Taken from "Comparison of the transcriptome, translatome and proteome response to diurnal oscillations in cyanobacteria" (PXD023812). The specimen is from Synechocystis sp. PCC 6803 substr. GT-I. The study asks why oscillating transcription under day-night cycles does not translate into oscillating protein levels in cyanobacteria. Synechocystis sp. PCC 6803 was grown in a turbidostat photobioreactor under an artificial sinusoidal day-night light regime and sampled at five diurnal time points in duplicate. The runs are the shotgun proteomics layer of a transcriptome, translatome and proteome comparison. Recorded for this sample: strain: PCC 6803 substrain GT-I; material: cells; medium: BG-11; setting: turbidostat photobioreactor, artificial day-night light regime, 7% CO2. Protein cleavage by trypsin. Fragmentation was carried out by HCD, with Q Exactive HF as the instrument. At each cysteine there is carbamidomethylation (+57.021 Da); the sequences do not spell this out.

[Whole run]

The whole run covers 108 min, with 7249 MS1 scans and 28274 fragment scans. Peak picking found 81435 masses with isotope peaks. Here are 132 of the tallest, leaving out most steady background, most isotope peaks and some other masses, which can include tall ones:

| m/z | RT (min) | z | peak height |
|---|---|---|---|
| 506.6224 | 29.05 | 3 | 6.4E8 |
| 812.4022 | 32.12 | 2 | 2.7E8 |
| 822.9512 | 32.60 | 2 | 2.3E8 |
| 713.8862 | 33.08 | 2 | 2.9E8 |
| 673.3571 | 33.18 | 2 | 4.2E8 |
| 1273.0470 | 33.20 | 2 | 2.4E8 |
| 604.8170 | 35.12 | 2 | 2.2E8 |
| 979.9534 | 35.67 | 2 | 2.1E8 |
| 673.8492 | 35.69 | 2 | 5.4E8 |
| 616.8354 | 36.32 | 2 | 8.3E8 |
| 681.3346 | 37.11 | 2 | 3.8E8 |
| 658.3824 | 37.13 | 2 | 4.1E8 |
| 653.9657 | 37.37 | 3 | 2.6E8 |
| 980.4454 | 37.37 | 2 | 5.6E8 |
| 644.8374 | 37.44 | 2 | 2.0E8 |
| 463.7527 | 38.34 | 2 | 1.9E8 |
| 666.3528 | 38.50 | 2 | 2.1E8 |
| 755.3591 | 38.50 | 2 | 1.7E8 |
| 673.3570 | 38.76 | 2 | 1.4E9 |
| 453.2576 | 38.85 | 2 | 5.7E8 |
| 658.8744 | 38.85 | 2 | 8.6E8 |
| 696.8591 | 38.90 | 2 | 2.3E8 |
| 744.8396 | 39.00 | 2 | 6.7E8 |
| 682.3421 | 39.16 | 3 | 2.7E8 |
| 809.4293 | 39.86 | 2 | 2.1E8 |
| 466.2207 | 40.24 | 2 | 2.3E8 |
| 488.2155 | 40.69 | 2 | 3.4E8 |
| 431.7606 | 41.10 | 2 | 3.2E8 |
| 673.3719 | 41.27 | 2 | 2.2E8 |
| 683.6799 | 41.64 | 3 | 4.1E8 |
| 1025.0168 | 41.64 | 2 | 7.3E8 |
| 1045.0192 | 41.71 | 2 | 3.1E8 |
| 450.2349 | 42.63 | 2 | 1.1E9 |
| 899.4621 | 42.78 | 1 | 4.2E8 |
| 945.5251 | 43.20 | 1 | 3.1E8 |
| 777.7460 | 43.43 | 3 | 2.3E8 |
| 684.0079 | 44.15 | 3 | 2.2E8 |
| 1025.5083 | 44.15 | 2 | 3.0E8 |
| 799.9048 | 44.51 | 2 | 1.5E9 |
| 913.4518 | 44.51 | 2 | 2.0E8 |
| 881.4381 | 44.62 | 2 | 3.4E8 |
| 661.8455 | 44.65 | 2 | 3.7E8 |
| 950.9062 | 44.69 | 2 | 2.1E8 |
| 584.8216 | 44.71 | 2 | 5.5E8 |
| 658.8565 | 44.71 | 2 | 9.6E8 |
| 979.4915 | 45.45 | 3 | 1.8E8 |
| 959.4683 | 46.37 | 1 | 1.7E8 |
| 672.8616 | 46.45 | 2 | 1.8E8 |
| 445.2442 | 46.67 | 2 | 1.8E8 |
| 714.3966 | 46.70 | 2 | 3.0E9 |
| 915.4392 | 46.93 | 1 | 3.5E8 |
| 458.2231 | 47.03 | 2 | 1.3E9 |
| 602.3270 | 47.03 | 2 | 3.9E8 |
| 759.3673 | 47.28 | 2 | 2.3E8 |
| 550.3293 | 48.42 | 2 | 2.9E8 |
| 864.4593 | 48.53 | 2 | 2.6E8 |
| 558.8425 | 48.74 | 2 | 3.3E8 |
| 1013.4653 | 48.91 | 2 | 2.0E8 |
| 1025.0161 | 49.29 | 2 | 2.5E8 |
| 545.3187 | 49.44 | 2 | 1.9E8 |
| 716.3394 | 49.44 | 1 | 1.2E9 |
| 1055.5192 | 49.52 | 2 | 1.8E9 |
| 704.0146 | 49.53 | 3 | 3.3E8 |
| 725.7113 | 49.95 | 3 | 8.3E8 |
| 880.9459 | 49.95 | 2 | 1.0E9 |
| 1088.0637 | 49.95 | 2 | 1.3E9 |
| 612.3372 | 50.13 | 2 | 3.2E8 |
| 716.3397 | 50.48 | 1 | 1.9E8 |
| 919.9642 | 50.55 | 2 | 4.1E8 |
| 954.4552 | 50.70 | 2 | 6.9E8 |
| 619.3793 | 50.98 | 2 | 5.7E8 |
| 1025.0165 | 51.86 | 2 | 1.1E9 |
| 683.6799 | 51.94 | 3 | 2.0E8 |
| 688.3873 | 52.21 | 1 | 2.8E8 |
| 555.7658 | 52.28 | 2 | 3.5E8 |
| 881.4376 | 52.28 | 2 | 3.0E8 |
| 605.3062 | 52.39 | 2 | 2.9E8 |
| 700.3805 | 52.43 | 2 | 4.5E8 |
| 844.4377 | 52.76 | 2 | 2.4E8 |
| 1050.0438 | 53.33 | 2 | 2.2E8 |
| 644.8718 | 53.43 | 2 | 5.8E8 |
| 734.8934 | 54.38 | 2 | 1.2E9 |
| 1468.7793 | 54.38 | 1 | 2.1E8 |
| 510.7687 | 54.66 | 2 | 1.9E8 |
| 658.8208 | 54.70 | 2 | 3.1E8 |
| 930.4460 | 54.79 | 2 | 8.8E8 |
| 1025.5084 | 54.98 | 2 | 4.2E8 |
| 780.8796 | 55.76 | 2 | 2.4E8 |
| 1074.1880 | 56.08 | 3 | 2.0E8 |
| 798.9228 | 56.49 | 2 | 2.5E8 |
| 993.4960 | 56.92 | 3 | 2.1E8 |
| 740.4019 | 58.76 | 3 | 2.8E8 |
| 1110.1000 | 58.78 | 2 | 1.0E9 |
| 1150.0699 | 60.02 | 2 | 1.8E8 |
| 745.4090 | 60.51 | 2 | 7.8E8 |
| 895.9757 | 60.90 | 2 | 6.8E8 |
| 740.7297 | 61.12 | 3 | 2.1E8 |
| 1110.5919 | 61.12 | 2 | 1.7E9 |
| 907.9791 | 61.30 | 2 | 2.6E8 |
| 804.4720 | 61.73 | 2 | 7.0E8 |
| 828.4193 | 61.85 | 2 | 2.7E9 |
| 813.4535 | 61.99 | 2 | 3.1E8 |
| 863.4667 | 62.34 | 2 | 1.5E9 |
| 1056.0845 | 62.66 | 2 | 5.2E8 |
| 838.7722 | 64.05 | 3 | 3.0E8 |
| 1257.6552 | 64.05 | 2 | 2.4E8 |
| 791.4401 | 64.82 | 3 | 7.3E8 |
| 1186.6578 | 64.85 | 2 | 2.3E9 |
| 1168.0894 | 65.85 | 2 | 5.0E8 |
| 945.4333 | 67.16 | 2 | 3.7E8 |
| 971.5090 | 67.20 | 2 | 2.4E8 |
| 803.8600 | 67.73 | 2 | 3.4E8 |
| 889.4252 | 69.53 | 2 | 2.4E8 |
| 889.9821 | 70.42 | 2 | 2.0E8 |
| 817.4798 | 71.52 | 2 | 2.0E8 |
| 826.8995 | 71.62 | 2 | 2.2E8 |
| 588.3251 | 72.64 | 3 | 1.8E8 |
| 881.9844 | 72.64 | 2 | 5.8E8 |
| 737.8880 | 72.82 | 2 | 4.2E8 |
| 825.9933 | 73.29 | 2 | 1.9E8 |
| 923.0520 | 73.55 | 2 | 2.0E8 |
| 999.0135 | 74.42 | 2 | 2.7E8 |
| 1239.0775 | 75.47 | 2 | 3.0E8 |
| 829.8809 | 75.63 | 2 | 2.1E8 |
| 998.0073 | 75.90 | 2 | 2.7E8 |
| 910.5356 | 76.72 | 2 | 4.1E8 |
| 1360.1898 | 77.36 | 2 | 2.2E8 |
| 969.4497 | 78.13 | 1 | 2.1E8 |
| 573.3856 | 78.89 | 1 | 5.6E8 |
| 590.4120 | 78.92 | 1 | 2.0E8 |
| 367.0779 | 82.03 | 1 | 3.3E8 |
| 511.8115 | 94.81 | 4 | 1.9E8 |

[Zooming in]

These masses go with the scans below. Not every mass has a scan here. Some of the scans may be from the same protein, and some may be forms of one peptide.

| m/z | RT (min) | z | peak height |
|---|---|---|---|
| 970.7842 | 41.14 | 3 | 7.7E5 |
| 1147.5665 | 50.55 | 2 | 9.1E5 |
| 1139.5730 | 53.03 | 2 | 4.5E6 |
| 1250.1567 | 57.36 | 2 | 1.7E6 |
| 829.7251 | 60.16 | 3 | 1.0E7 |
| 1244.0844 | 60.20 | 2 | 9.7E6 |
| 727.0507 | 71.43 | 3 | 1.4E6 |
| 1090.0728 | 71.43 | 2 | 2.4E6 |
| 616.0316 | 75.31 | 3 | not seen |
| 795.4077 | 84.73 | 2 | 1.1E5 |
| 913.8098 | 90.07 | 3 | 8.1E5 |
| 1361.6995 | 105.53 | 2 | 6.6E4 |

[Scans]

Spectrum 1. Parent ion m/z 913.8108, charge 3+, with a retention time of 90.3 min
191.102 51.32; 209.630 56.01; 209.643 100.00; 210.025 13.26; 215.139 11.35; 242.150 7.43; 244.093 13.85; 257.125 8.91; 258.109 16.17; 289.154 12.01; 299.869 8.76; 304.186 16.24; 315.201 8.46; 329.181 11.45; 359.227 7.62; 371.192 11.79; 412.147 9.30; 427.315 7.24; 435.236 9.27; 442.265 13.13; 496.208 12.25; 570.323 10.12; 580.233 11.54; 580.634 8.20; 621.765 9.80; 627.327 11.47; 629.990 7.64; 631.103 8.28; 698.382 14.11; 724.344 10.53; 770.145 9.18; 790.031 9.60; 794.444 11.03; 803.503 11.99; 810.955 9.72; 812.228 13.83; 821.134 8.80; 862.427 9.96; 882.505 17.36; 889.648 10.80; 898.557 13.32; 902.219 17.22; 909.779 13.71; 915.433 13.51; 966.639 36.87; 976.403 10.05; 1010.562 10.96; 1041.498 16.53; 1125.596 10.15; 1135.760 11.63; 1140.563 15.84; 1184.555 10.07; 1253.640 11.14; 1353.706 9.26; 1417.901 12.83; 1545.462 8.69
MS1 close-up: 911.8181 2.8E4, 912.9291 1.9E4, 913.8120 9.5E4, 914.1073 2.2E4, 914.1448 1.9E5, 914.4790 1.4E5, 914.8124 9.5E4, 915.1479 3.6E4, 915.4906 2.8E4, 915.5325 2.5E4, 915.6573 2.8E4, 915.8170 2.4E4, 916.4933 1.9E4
Possible sequences:
1) QSLLQQLAQDQVEQVANTAQELLTA	0.90
From: Sll1663 protein (sll1663, P72807)
Identified fragments:
191.10	y2 +TA
304.19	y3 +L
329.18	b3 +QSL
442.27	b4 +L
570.32	b5 +Q
698.38	b6 +Q
882.51	b8 +LA
1010.56	b9 +Q
1125.60	b10 +D
1253.64	b11 +Q
794.44	b7-NH3
371.19	int(QEL)

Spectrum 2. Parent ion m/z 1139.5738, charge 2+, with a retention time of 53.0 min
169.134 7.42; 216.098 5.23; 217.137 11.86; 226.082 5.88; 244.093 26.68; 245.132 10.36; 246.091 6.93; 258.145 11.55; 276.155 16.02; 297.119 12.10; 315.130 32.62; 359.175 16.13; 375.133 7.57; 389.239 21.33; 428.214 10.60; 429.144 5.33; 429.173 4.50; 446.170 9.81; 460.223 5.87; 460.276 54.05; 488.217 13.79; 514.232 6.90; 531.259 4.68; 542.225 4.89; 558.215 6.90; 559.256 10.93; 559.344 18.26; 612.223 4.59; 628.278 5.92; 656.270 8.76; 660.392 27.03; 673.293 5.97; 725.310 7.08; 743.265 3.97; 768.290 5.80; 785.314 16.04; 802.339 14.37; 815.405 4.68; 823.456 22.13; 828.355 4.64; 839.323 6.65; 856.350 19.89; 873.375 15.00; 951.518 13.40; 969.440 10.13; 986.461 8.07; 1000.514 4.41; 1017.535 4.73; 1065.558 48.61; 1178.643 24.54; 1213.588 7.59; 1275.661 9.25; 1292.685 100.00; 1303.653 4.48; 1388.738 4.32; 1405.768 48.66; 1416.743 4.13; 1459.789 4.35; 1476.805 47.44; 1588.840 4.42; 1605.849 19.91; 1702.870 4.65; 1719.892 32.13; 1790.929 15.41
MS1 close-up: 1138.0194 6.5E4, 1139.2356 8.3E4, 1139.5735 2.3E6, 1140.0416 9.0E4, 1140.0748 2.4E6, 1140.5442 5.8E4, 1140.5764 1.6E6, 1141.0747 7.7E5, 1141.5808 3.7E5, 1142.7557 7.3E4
Possible sequences:
1) LMNEANEAINLNQYTVALEK	0.99
From: Slr1160 protein (slr1160, P74233)
Identified fragments:
276.16	y2 +EK
389.24	y3 +L
460.28	y4 +A
559.34	y5 +V
660.39	y6 +T
823.46	y7 +Y
951.52	y8 +Q
1065.56	y9 +N
1178.64	y10 +L
1292.69	y11 +N
1405.77	y12 +I
1476.81	y13 +A
1605.85	y14 +E
1719.89	y15 +N
1790.93	y16 +A
245.13	b2 +LM
359.18	b3 +N
488.22	b4 +E
559.26	b5 +A
673.29	b6 +N
802.34	b7 +E
873.38	b8 +A
986.46	b9 +I
1213.59	b11 +NL
258.15	y2-H2O
1275.66	y11-NH3
1388.74	y12-NH3
1459.79	y13-NH3
1702.87	y15-NH3
542.23	b5-NH3
656.27	b6-NH3
785.31	b7-NH3
856.35	b8-NH3
969.44	b9-NH3
217.14	a2
460.22	a4
531.26	a5
216.10	int(NE-CO)
226.08	int(NE-H2O)
244.09	int(NE)
246.09	int(MN)
297.12	int(NEA-H2O)
315.13	int(NEA)
375.13	int(MNE)
428.21	int(NEAI)
429.17	int(NEAN)
446.17	int(MNEA)

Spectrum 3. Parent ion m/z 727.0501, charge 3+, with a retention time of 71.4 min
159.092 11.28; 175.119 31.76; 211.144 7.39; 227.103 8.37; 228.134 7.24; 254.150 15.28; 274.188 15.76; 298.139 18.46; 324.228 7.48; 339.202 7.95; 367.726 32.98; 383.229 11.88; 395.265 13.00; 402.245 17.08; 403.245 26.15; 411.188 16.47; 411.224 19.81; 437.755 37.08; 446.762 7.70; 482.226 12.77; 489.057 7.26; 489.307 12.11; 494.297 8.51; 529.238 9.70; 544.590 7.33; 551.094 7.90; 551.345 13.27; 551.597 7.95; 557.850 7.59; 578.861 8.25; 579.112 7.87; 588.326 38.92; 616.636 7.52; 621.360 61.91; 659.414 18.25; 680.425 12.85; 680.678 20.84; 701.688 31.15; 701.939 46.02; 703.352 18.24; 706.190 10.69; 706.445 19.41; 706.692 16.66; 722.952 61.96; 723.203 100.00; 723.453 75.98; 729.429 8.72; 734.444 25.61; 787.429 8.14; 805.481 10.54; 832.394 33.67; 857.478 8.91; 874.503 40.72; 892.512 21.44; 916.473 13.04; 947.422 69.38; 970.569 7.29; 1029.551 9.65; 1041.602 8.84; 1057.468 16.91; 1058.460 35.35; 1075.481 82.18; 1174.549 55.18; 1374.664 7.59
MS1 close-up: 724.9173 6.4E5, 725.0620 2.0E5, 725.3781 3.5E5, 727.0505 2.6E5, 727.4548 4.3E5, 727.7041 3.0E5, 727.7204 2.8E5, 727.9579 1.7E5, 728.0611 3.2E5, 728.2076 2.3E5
Possible sequences:
1) PEALPLLASLVQDEDWQVR	0.99
From: Sll1663 protein (sll1663, P72807)
Identified fragments:
175.12	y1 +R
274.19	y2 +V
402.25	y3 +Q
588.33	y4 +W
703.35	y5 +D
832.39	y6 +E
947.42	y7 +D
1075.48	y8 +Q
1174.55	y9 +V
1374.66	y11 +SL
227.10	b2 +PE
298.14	b3 +A
411.22	b4 +L
621.36	b6 +PL
734.44	b7 +L
805.48	b8 +A
892.51	b9 +S
1057.47	y8-H2O
1058.46	y8-NH3
529.24	y8-H2O++
874.50	b9-H2O
383.23	a4
706.45	a7
211.14	int(LP)
228.13	int(VQ)
324.23	int(LPL)
395.27	int(ALPL)
159.09	imm. W

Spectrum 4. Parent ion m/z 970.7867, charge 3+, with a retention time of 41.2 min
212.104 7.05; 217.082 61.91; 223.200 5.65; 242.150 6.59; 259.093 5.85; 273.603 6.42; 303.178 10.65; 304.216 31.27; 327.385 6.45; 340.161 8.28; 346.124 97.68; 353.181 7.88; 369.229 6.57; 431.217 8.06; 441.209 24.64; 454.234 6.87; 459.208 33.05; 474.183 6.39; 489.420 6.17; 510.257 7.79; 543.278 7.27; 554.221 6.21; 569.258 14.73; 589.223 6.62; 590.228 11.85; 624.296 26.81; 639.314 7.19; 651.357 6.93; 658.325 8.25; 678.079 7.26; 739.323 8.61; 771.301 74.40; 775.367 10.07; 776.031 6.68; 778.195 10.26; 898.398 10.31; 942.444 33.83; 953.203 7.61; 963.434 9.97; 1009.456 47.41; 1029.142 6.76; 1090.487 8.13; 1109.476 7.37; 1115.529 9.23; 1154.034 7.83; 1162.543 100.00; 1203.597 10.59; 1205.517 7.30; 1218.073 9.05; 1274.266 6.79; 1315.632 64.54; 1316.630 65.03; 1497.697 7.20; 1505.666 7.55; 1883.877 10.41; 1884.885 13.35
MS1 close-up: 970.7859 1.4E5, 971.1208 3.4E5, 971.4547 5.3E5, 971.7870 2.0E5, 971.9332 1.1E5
Possible sequences:
1) SEELQPNQTPVQEDPKFGFN(deam)NYAEK	0.85
2) anything else	0.15
From: High light-inducible protein HliD (hliD, P72932)
Identified fragments:
510.26	y4
624.30	y5 +N
739.32	y6 +N(deam)
1090.49	y9 +FGF
1315.63	y11 +PK
658.33	y11++
1883.88	y16
942.44	y16++
1162.54	y20++
217.08	b2 +SE
346.12	b3 +E
459.21	b4 +L
1154.03	y20-NH3++
1218.07	y21-NH3++
569.26	b5-H2O
1009.46	b9-H2O
431.22	a4
212.10	int(PN)
242.15	int(LQ)
259.09	int(EE)
340.16	int(QPN)
441.21	int(PNQT)
1316.63	y11 isotope
1884.89	y16 isotope

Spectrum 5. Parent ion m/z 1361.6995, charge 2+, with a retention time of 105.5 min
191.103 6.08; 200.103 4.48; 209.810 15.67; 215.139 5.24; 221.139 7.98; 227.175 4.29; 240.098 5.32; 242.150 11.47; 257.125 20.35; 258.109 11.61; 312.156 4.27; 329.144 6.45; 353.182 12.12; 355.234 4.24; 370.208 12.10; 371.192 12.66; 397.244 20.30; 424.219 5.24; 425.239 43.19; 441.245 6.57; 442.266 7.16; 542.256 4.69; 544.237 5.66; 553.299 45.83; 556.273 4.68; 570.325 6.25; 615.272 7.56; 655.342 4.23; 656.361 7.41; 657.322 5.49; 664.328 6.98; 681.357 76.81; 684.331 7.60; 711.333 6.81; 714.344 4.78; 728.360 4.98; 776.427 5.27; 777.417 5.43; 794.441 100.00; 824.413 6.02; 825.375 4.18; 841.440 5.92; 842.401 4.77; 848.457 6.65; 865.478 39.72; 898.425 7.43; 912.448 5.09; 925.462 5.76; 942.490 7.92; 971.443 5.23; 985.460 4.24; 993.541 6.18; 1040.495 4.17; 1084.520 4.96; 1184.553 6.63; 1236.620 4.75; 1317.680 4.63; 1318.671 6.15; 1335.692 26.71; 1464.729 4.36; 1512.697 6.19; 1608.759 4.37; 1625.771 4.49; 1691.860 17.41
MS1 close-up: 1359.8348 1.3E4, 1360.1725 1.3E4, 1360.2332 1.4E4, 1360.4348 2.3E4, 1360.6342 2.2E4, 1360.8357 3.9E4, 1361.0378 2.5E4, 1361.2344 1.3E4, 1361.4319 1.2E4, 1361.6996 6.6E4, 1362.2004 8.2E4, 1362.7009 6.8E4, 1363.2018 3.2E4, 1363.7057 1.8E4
Compared with scan 1, the neutral mass is about 17.03 Da lighter. Shared peaks include scan 1's y2. Shifted by that mass: scan 1's b3 to 312.16, b4 to 425.24, b5 to 553.30, b6 to 681.36, b8 to 865.48.
Possible sequences:
1) (pyro)-QSLLQQLAQDQVEQVANTAQELLTA	0.99
From: Sll1663 protein (sll1663, P72807)
Identified fragments:
191.10	y2 +TA
312.16	b3 +(pyro)-QSL
425.24	b4 +L
553.30	b5 +Q
681.36	b6 +Q
794.44	b7 +L
865.48	b8 +A
993.54	b9 +Q
1236.62	b11 +DQ
1335.69	b12 +V
1464.73	b13 +E
1691.86	b15 +QV
656.36	y6-H2O
942.49	y9-H2O
664.33	b6-NH3
776.43	b7-H2O
777.42	b7-NH3
848.46	b8-NH3
1317.68	b12-H2O
1318.67	b12-NH3
397.24	a4
200.10	int(AQ)
215.14	int(LT)
227.18	int(LL)
240.10	int(EQ-H2O)
242.15	int(LQ)
257.13	int(QQ)
258.11	int(EQ)
329.14	int(AQE)
353.18	int(QEL-H2O)
355.23	int(LLQ)
370.21	int(LQQ)
371.19	int(QEL)
441.25	int(QQLA)
442.27	int(SLLQ)

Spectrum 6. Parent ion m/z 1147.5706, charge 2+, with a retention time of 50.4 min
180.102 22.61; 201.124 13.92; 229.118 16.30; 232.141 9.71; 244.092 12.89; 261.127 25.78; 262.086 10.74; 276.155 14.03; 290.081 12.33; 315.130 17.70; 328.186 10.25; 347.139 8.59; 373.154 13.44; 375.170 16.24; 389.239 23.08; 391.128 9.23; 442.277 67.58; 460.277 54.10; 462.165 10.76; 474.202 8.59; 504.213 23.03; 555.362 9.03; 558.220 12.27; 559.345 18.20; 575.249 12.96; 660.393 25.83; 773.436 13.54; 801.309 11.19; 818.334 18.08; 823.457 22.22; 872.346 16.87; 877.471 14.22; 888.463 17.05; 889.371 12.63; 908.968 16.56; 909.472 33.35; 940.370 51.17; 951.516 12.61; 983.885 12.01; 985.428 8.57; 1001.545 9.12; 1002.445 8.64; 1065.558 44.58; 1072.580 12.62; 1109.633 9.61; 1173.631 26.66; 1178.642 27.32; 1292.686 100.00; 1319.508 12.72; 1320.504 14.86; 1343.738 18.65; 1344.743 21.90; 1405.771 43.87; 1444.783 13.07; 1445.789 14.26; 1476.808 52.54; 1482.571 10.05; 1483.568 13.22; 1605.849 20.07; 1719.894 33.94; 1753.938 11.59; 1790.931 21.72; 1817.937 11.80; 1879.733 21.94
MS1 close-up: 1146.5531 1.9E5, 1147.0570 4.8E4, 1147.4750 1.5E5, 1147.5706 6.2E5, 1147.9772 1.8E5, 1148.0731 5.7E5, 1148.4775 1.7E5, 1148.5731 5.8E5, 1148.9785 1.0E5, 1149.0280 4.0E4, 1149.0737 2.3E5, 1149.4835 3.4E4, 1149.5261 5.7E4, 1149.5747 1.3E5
Compared with scan 2, the neutral mass is about 15.99 Da heavier. Recurring here: that scan's y9, y10, y11, y12, y13, y14, y15 and y16. Shifted by that mass: scan 2's b2 to 261.13, b3 to 375.17, b4 to 504.21, b5 to 575.25, b7 to 818.33.
Possible sequences:
1) LM(ox)NEANEAINLNQYTVALEK	0.99
From: Slr1160 protein (slr1160, P74233)
Identified fragments:
276.16	y2 +EK
389.24	y3 +L
460.28	y4 +A
559.35	y5 +V
660.39	y6 +T
823.46	y7 +Y
951.52	y8 +Q
1065.56	y9 +N
1178.64	y10 +L
1292.69	y11 +N
1405.77	y12 +I
1476.81	y13 +A
1605.85	y14 +E
1719.89	y15 +N
1790.93	y16 +A
261.13	b2 +LM(ox)
375.17	b3 +N
504.21	b4 +E
575.25	b5 +A
818.33	b7 +NE
889.37	b8 +A
558.22	b5-NH3
801.31	b7-NH3
872.35	b8-NH3
985.43	b9-NH3
201.12	int(TV)
244.09	int(NE)
262.09	int(M(ox)N)
315.13	int(NEA)
391.13	int(M(ox)NE)
462.17	int(M(ox)NEA)

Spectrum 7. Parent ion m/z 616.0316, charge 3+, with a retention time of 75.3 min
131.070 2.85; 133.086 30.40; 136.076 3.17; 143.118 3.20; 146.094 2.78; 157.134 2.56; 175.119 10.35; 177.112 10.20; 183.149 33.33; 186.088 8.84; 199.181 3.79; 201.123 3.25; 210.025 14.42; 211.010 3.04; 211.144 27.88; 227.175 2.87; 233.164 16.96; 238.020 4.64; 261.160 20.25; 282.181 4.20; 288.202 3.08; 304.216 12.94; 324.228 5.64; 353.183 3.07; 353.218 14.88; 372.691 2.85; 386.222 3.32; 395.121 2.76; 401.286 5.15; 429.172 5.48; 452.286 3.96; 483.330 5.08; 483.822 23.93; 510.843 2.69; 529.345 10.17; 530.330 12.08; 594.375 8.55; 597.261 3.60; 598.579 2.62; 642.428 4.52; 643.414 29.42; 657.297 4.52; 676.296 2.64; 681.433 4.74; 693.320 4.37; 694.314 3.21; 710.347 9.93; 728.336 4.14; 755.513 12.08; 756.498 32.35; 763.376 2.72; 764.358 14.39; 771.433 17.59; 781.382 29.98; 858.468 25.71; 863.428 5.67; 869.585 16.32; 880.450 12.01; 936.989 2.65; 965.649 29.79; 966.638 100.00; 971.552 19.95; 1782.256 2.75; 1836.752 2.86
Possible sequences:
1) ANNEPALAVPLLLQ(deam)IIR	0.95
From: Slr1160 protein (slr1160, P74233)
Identified fragments:
175.12	y1 +R
288.20	y2 +I
401.29	y3 +I
530.33	y4 +Q(deam)
643.41	y5 +L
756.50	y6 +L
869.59	y7 +L
966.64	y8 +P
483.82	y8++
186.09	b2 +AN
429.17	b4 +NE
597.26	b6 +PA
710.35	b7 +L
781.38	b8 +A
880.45	b9 +V
693.32	b7-NH3
763.38	b8-H2O
764.36	b8-NH3
863.43	b9-NH3
183.15	int(PL-CO)
199.18	int(LL-CO)
211.14	int(PL)
227.18	int(LL)
282.18	int(PAL)
324.23	int(PLL)
353.22	int(PALA)
452.29	int(PALAV)

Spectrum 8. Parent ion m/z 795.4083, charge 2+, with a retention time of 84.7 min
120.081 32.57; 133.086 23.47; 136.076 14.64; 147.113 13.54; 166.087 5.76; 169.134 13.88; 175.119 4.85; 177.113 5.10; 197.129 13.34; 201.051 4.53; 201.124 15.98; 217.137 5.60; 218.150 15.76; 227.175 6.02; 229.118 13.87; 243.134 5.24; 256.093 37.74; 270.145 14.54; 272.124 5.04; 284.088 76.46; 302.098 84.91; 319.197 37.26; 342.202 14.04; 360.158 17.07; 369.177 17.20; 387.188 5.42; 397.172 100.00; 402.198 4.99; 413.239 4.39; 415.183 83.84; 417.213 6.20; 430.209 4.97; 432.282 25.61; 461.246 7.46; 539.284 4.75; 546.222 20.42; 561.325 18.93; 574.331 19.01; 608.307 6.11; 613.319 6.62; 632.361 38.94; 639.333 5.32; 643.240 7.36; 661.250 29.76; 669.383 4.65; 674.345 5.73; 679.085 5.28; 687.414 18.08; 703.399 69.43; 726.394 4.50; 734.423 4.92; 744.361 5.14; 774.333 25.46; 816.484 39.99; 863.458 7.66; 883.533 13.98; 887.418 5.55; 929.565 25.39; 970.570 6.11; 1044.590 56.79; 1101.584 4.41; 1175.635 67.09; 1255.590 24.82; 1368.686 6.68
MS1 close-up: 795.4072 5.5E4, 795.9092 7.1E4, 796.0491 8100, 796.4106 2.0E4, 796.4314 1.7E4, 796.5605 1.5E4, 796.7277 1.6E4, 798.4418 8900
Possible sequences: unassigned

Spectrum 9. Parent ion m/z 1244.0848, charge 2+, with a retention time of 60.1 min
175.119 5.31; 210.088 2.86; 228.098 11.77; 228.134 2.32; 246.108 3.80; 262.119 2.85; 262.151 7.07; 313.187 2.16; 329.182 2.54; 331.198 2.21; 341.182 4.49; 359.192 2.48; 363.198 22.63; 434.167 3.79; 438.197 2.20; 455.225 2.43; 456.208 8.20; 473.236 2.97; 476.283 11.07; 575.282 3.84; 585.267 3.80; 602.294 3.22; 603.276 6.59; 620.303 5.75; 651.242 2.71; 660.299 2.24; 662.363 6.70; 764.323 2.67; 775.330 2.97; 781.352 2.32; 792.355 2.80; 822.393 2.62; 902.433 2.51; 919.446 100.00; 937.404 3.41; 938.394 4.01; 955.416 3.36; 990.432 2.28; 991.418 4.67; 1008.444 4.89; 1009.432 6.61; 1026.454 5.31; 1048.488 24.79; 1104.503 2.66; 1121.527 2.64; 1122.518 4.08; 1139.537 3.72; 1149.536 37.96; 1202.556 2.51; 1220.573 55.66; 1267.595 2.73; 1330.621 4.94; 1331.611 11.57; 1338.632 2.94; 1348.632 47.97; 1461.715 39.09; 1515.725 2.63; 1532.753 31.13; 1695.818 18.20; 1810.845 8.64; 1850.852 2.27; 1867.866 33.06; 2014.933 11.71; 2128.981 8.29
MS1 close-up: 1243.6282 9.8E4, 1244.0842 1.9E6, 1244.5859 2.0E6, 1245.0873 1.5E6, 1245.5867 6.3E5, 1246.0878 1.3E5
Possible sequences:
1) GSTLNFGDYALQATEPCWITSR	0.99
From: Large ribosomal subunit protein uL16 (rplP, P73313)
Identified fragments:
175.12	y1 +R
262.15	y2 +S
363.20	y3 +T
476.28	y4 +I
662.36	y5 +W
822.39	y6 +C
919.45	y7 +P
1048.49	y8 +E
1149.54	y9 +T
1220.57	y10 +A
1348.63	y11 +Q
1461.72	y12 +L
1532.75	y13 +A
1695.82	y14 +Y
1810.85	y15 +D
1867.87	y16 +G
2014.93	y17 +F
2128.98	y18 +N
1121.53	y19++ +L
246.11	b3 +GST
359.19	b4 +L
473.24	b5 +N
620.30	b6 +F
792.36	b8 +GD
955.42	b9 +Y
1026.45	b10 +A
1139.54	b11 +L
1267.60	b12 +Q
1338.63	b13 +A
1202.56	y10-H2O
1330.62	y11-H2O
1331.61	y11-NH3
1515.73	y13-NH3
1850.85	y16-NH3
228.10	b3-H2O
341.18	b4-H2O
455.23	b5-H2O
456.21	b5-NH3
602.29	b6-H2O
603.28	b6-NH3
660.30	b7-NH3
775.33	b8-NH3
937.40	b9-H2O
938.39	b9-NH3
1008.44	b10-H2O
1009.43	b10-NH3
1122.52	b11-NH3
331.20	a4
228.13	int(LN)
262.12	int(NF)
313.19	int(ALQ)
329.18	int(TLN)
434.17	int(NFGD)

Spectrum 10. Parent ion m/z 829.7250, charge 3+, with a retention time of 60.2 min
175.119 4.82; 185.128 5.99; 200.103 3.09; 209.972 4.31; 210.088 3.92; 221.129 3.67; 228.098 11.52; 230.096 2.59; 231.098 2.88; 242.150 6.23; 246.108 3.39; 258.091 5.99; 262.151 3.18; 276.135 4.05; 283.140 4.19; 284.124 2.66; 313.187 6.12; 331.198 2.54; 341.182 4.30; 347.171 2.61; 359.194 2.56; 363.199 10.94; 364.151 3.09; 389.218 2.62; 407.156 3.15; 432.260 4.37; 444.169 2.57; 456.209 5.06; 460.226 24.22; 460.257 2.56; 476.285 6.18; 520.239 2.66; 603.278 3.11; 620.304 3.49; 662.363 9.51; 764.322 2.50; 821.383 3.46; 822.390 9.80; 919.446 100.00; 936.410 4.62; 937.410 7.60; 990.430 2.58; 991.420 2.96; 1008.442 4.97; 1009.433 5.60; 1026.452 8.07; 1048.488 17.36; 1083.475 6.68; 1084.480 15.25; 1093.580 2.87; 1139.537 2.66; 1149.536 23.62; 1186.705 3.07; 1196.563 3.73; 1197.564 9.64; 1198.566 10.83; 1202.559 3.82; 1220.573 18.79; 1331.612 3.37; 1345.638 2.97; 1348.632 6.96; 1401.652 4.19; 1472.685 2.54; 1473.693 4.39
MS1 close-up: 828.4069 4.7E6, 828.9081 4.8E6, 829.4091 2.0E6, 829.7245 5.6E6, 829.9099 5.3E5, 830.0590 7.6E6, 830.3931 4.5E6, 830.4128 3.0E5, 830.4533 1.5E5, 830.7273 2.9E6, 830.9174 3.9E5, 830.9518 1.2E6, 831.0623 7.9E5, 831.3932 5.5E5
The same neutral mass as scan 9, in a different charge state and at about the same time. The peaks in common include scan 9's y4, y5, y6, y7, y8, y9, y10 and y11.
Possible sequences:
1) GSTLNFGDYALQATEPCWITSR	0.99
From: Large ribosomal subunit protein uL16 (rplP, P73313)
Identified fragments:
175.12	y1 +R
262.15	y2 +S
363.20	y3 +T
476.29	y4 +I
662.36	y5 +W
822.39	y6 +C
919.45	y7 +P
460.23	y7++
1048.49	y8 +E
1149.54	y9 +T
1220.57	y10 +A
1348.63	y11 +Q
246.11	b3 +GST
359.19	b4 +L
620.30	b6 +NF
1026.45	b10
1139.54	b11 +L
1202.56	y10-H2O
1331.61	y11-NH3
228.10	b3-H2O
341.18	b4-H2O
456.21	b5-NH3
603.28	b6-NH3
937.41	b9-H2O
1008.44	b10-H2O
1009.43	b10-NH3
331.20	a4
185.13	int(AL)
200.10	int(QA)
230.10	int(PC-CO)
231.10	int(TE)
242.15	int(LQ)
258.09	int(PC)
313.19	int(ALQ)
407.16	int(GDYA)
444.17	int(PCW)

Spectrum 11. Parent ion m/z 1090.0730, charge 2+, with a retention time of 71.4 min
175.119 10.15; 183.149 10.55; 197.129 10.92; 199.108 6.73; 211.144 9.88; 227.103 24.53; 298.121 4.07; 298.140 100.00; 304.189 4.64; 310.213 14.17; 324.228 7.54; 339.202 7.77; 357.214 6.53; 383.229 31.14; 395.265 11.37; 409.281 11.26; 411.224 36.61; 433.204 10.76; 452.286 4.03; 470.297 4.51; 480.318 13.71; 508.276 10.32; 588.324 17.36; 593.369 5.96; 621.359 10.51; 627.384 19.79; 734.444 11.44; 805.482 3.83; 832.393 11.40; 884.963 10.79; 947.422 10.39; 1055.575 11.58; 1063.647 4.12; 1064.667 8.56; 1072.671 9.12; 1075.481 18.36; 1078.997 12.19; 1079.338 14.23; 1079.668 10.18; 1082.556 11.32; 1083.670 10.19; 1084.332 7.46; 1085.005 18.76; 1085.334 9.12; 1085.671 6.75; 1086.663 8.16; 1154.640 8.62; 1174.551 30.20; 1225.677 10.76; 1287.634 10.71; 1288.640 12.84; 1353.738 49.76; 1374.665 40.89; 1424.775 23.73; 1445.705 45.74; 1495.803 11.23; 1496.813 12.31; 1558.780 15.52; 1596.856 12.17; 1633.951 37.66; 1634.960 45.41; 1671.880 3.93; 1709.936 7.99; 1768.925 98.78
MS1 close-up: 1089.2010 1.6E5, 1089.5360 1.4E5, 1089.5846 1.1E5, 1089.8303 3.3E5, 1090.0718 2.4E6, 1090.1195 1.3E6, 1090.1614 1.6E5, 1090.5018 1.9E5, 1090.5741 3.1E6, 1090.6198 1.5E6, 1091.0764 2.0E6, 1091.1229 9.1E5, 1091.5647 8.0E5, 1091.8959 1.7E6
The same neutral mass as scan 3, at another charge and at about the same time. Shared peaks include that scan's b8, y1, y4, y6, y7, y8, y9 and y11.
Possible sequences:
1) PEALPLLASLVQDEDWQVR	0.99
From: Sll1663 protein (sll1663, P72807)
Identified fragments:
175.12	y1 +R
588.32	y4 +WQV
832.39	y6 +ED
947.42	y7 +D
1075.48	y8 +Q
1174.55	y9 +V
1287.63	y10 +L
1374.67	y11 +S
1445.71	y12 +A
1558.78	y13 +L
1671.88	y14 +L
1768.93	y15 +P
884.96	y15++
227.10	b2 +PE
298.14	b3 +A
411.22	b4 +L
508.28	b5 +P
621.36	b6 +L
734.44	b7 +L
805.48	b8 +A
1086.66	b11-H2O
199.11	a2
383.23	a4
593.37	a6
183.15	int(LP-CO)
211.14	int(LP)
324.23	int(LPL)
395.27	int(ALPL)
1288.64	y10 isotope

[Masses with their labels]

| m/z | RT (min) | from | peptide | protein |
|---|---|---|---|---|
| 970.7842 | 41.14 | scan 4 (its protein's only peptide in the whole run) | SEELQPNQTPVQEDPKFGFN(deam)NYAEK | hliD (rests on one peptide) |
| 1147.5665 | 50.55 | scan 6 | LM(ox)NEANEAINLNQYTVALEK | Slr1160 protein (P74233) |
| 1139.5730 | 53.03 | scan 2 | LMNEANEAINLNQYTVALEK | Slr1160 protein (P74233) |
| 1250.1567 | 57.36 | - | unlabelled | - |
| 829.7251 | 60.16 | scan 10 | GSTLNFGDYALQATEPCWITSR | rplP |
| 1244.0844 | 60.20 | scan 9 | GSTLNFGDYALQATEPCWITSR | rplP |
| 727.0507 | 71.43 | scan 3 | PEALPLLASLVQDEDWQVR | Sll1663 protein (P72807) |
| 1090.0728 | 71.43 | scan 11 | PEALPLLASLVQDEDWQVR | Sll1663 protein (P72807) |
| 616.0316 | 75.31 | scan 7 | ANNEPALAVPLLLQ(deam)IIR | Slr1160 protein (P74233) |
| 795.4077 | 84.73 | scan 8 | unlabelled | - |
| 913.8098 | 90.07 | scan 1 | QSLLQQLAQDQVEQVANTAQELLTA | Sll1663 protein (P72807) |
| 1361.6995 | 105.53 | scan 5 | (pyro)-QSLLQQLAQDQVEQVANTAQELLTA | Sll1663 protein (P72807) |

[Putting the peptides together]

- Scans 1, 3, 5 and 11: 2 peptides of Sll1663 protein (sll1663, P72807). These scans cover residues 162-180 and 196-220 of its 220 residues.
- Scans 2, 6 and 7: 2 peptides of Slr1160 protein (slr1160, P74233). These scans cover residues 68-87 and 144-160 of its 204 residues.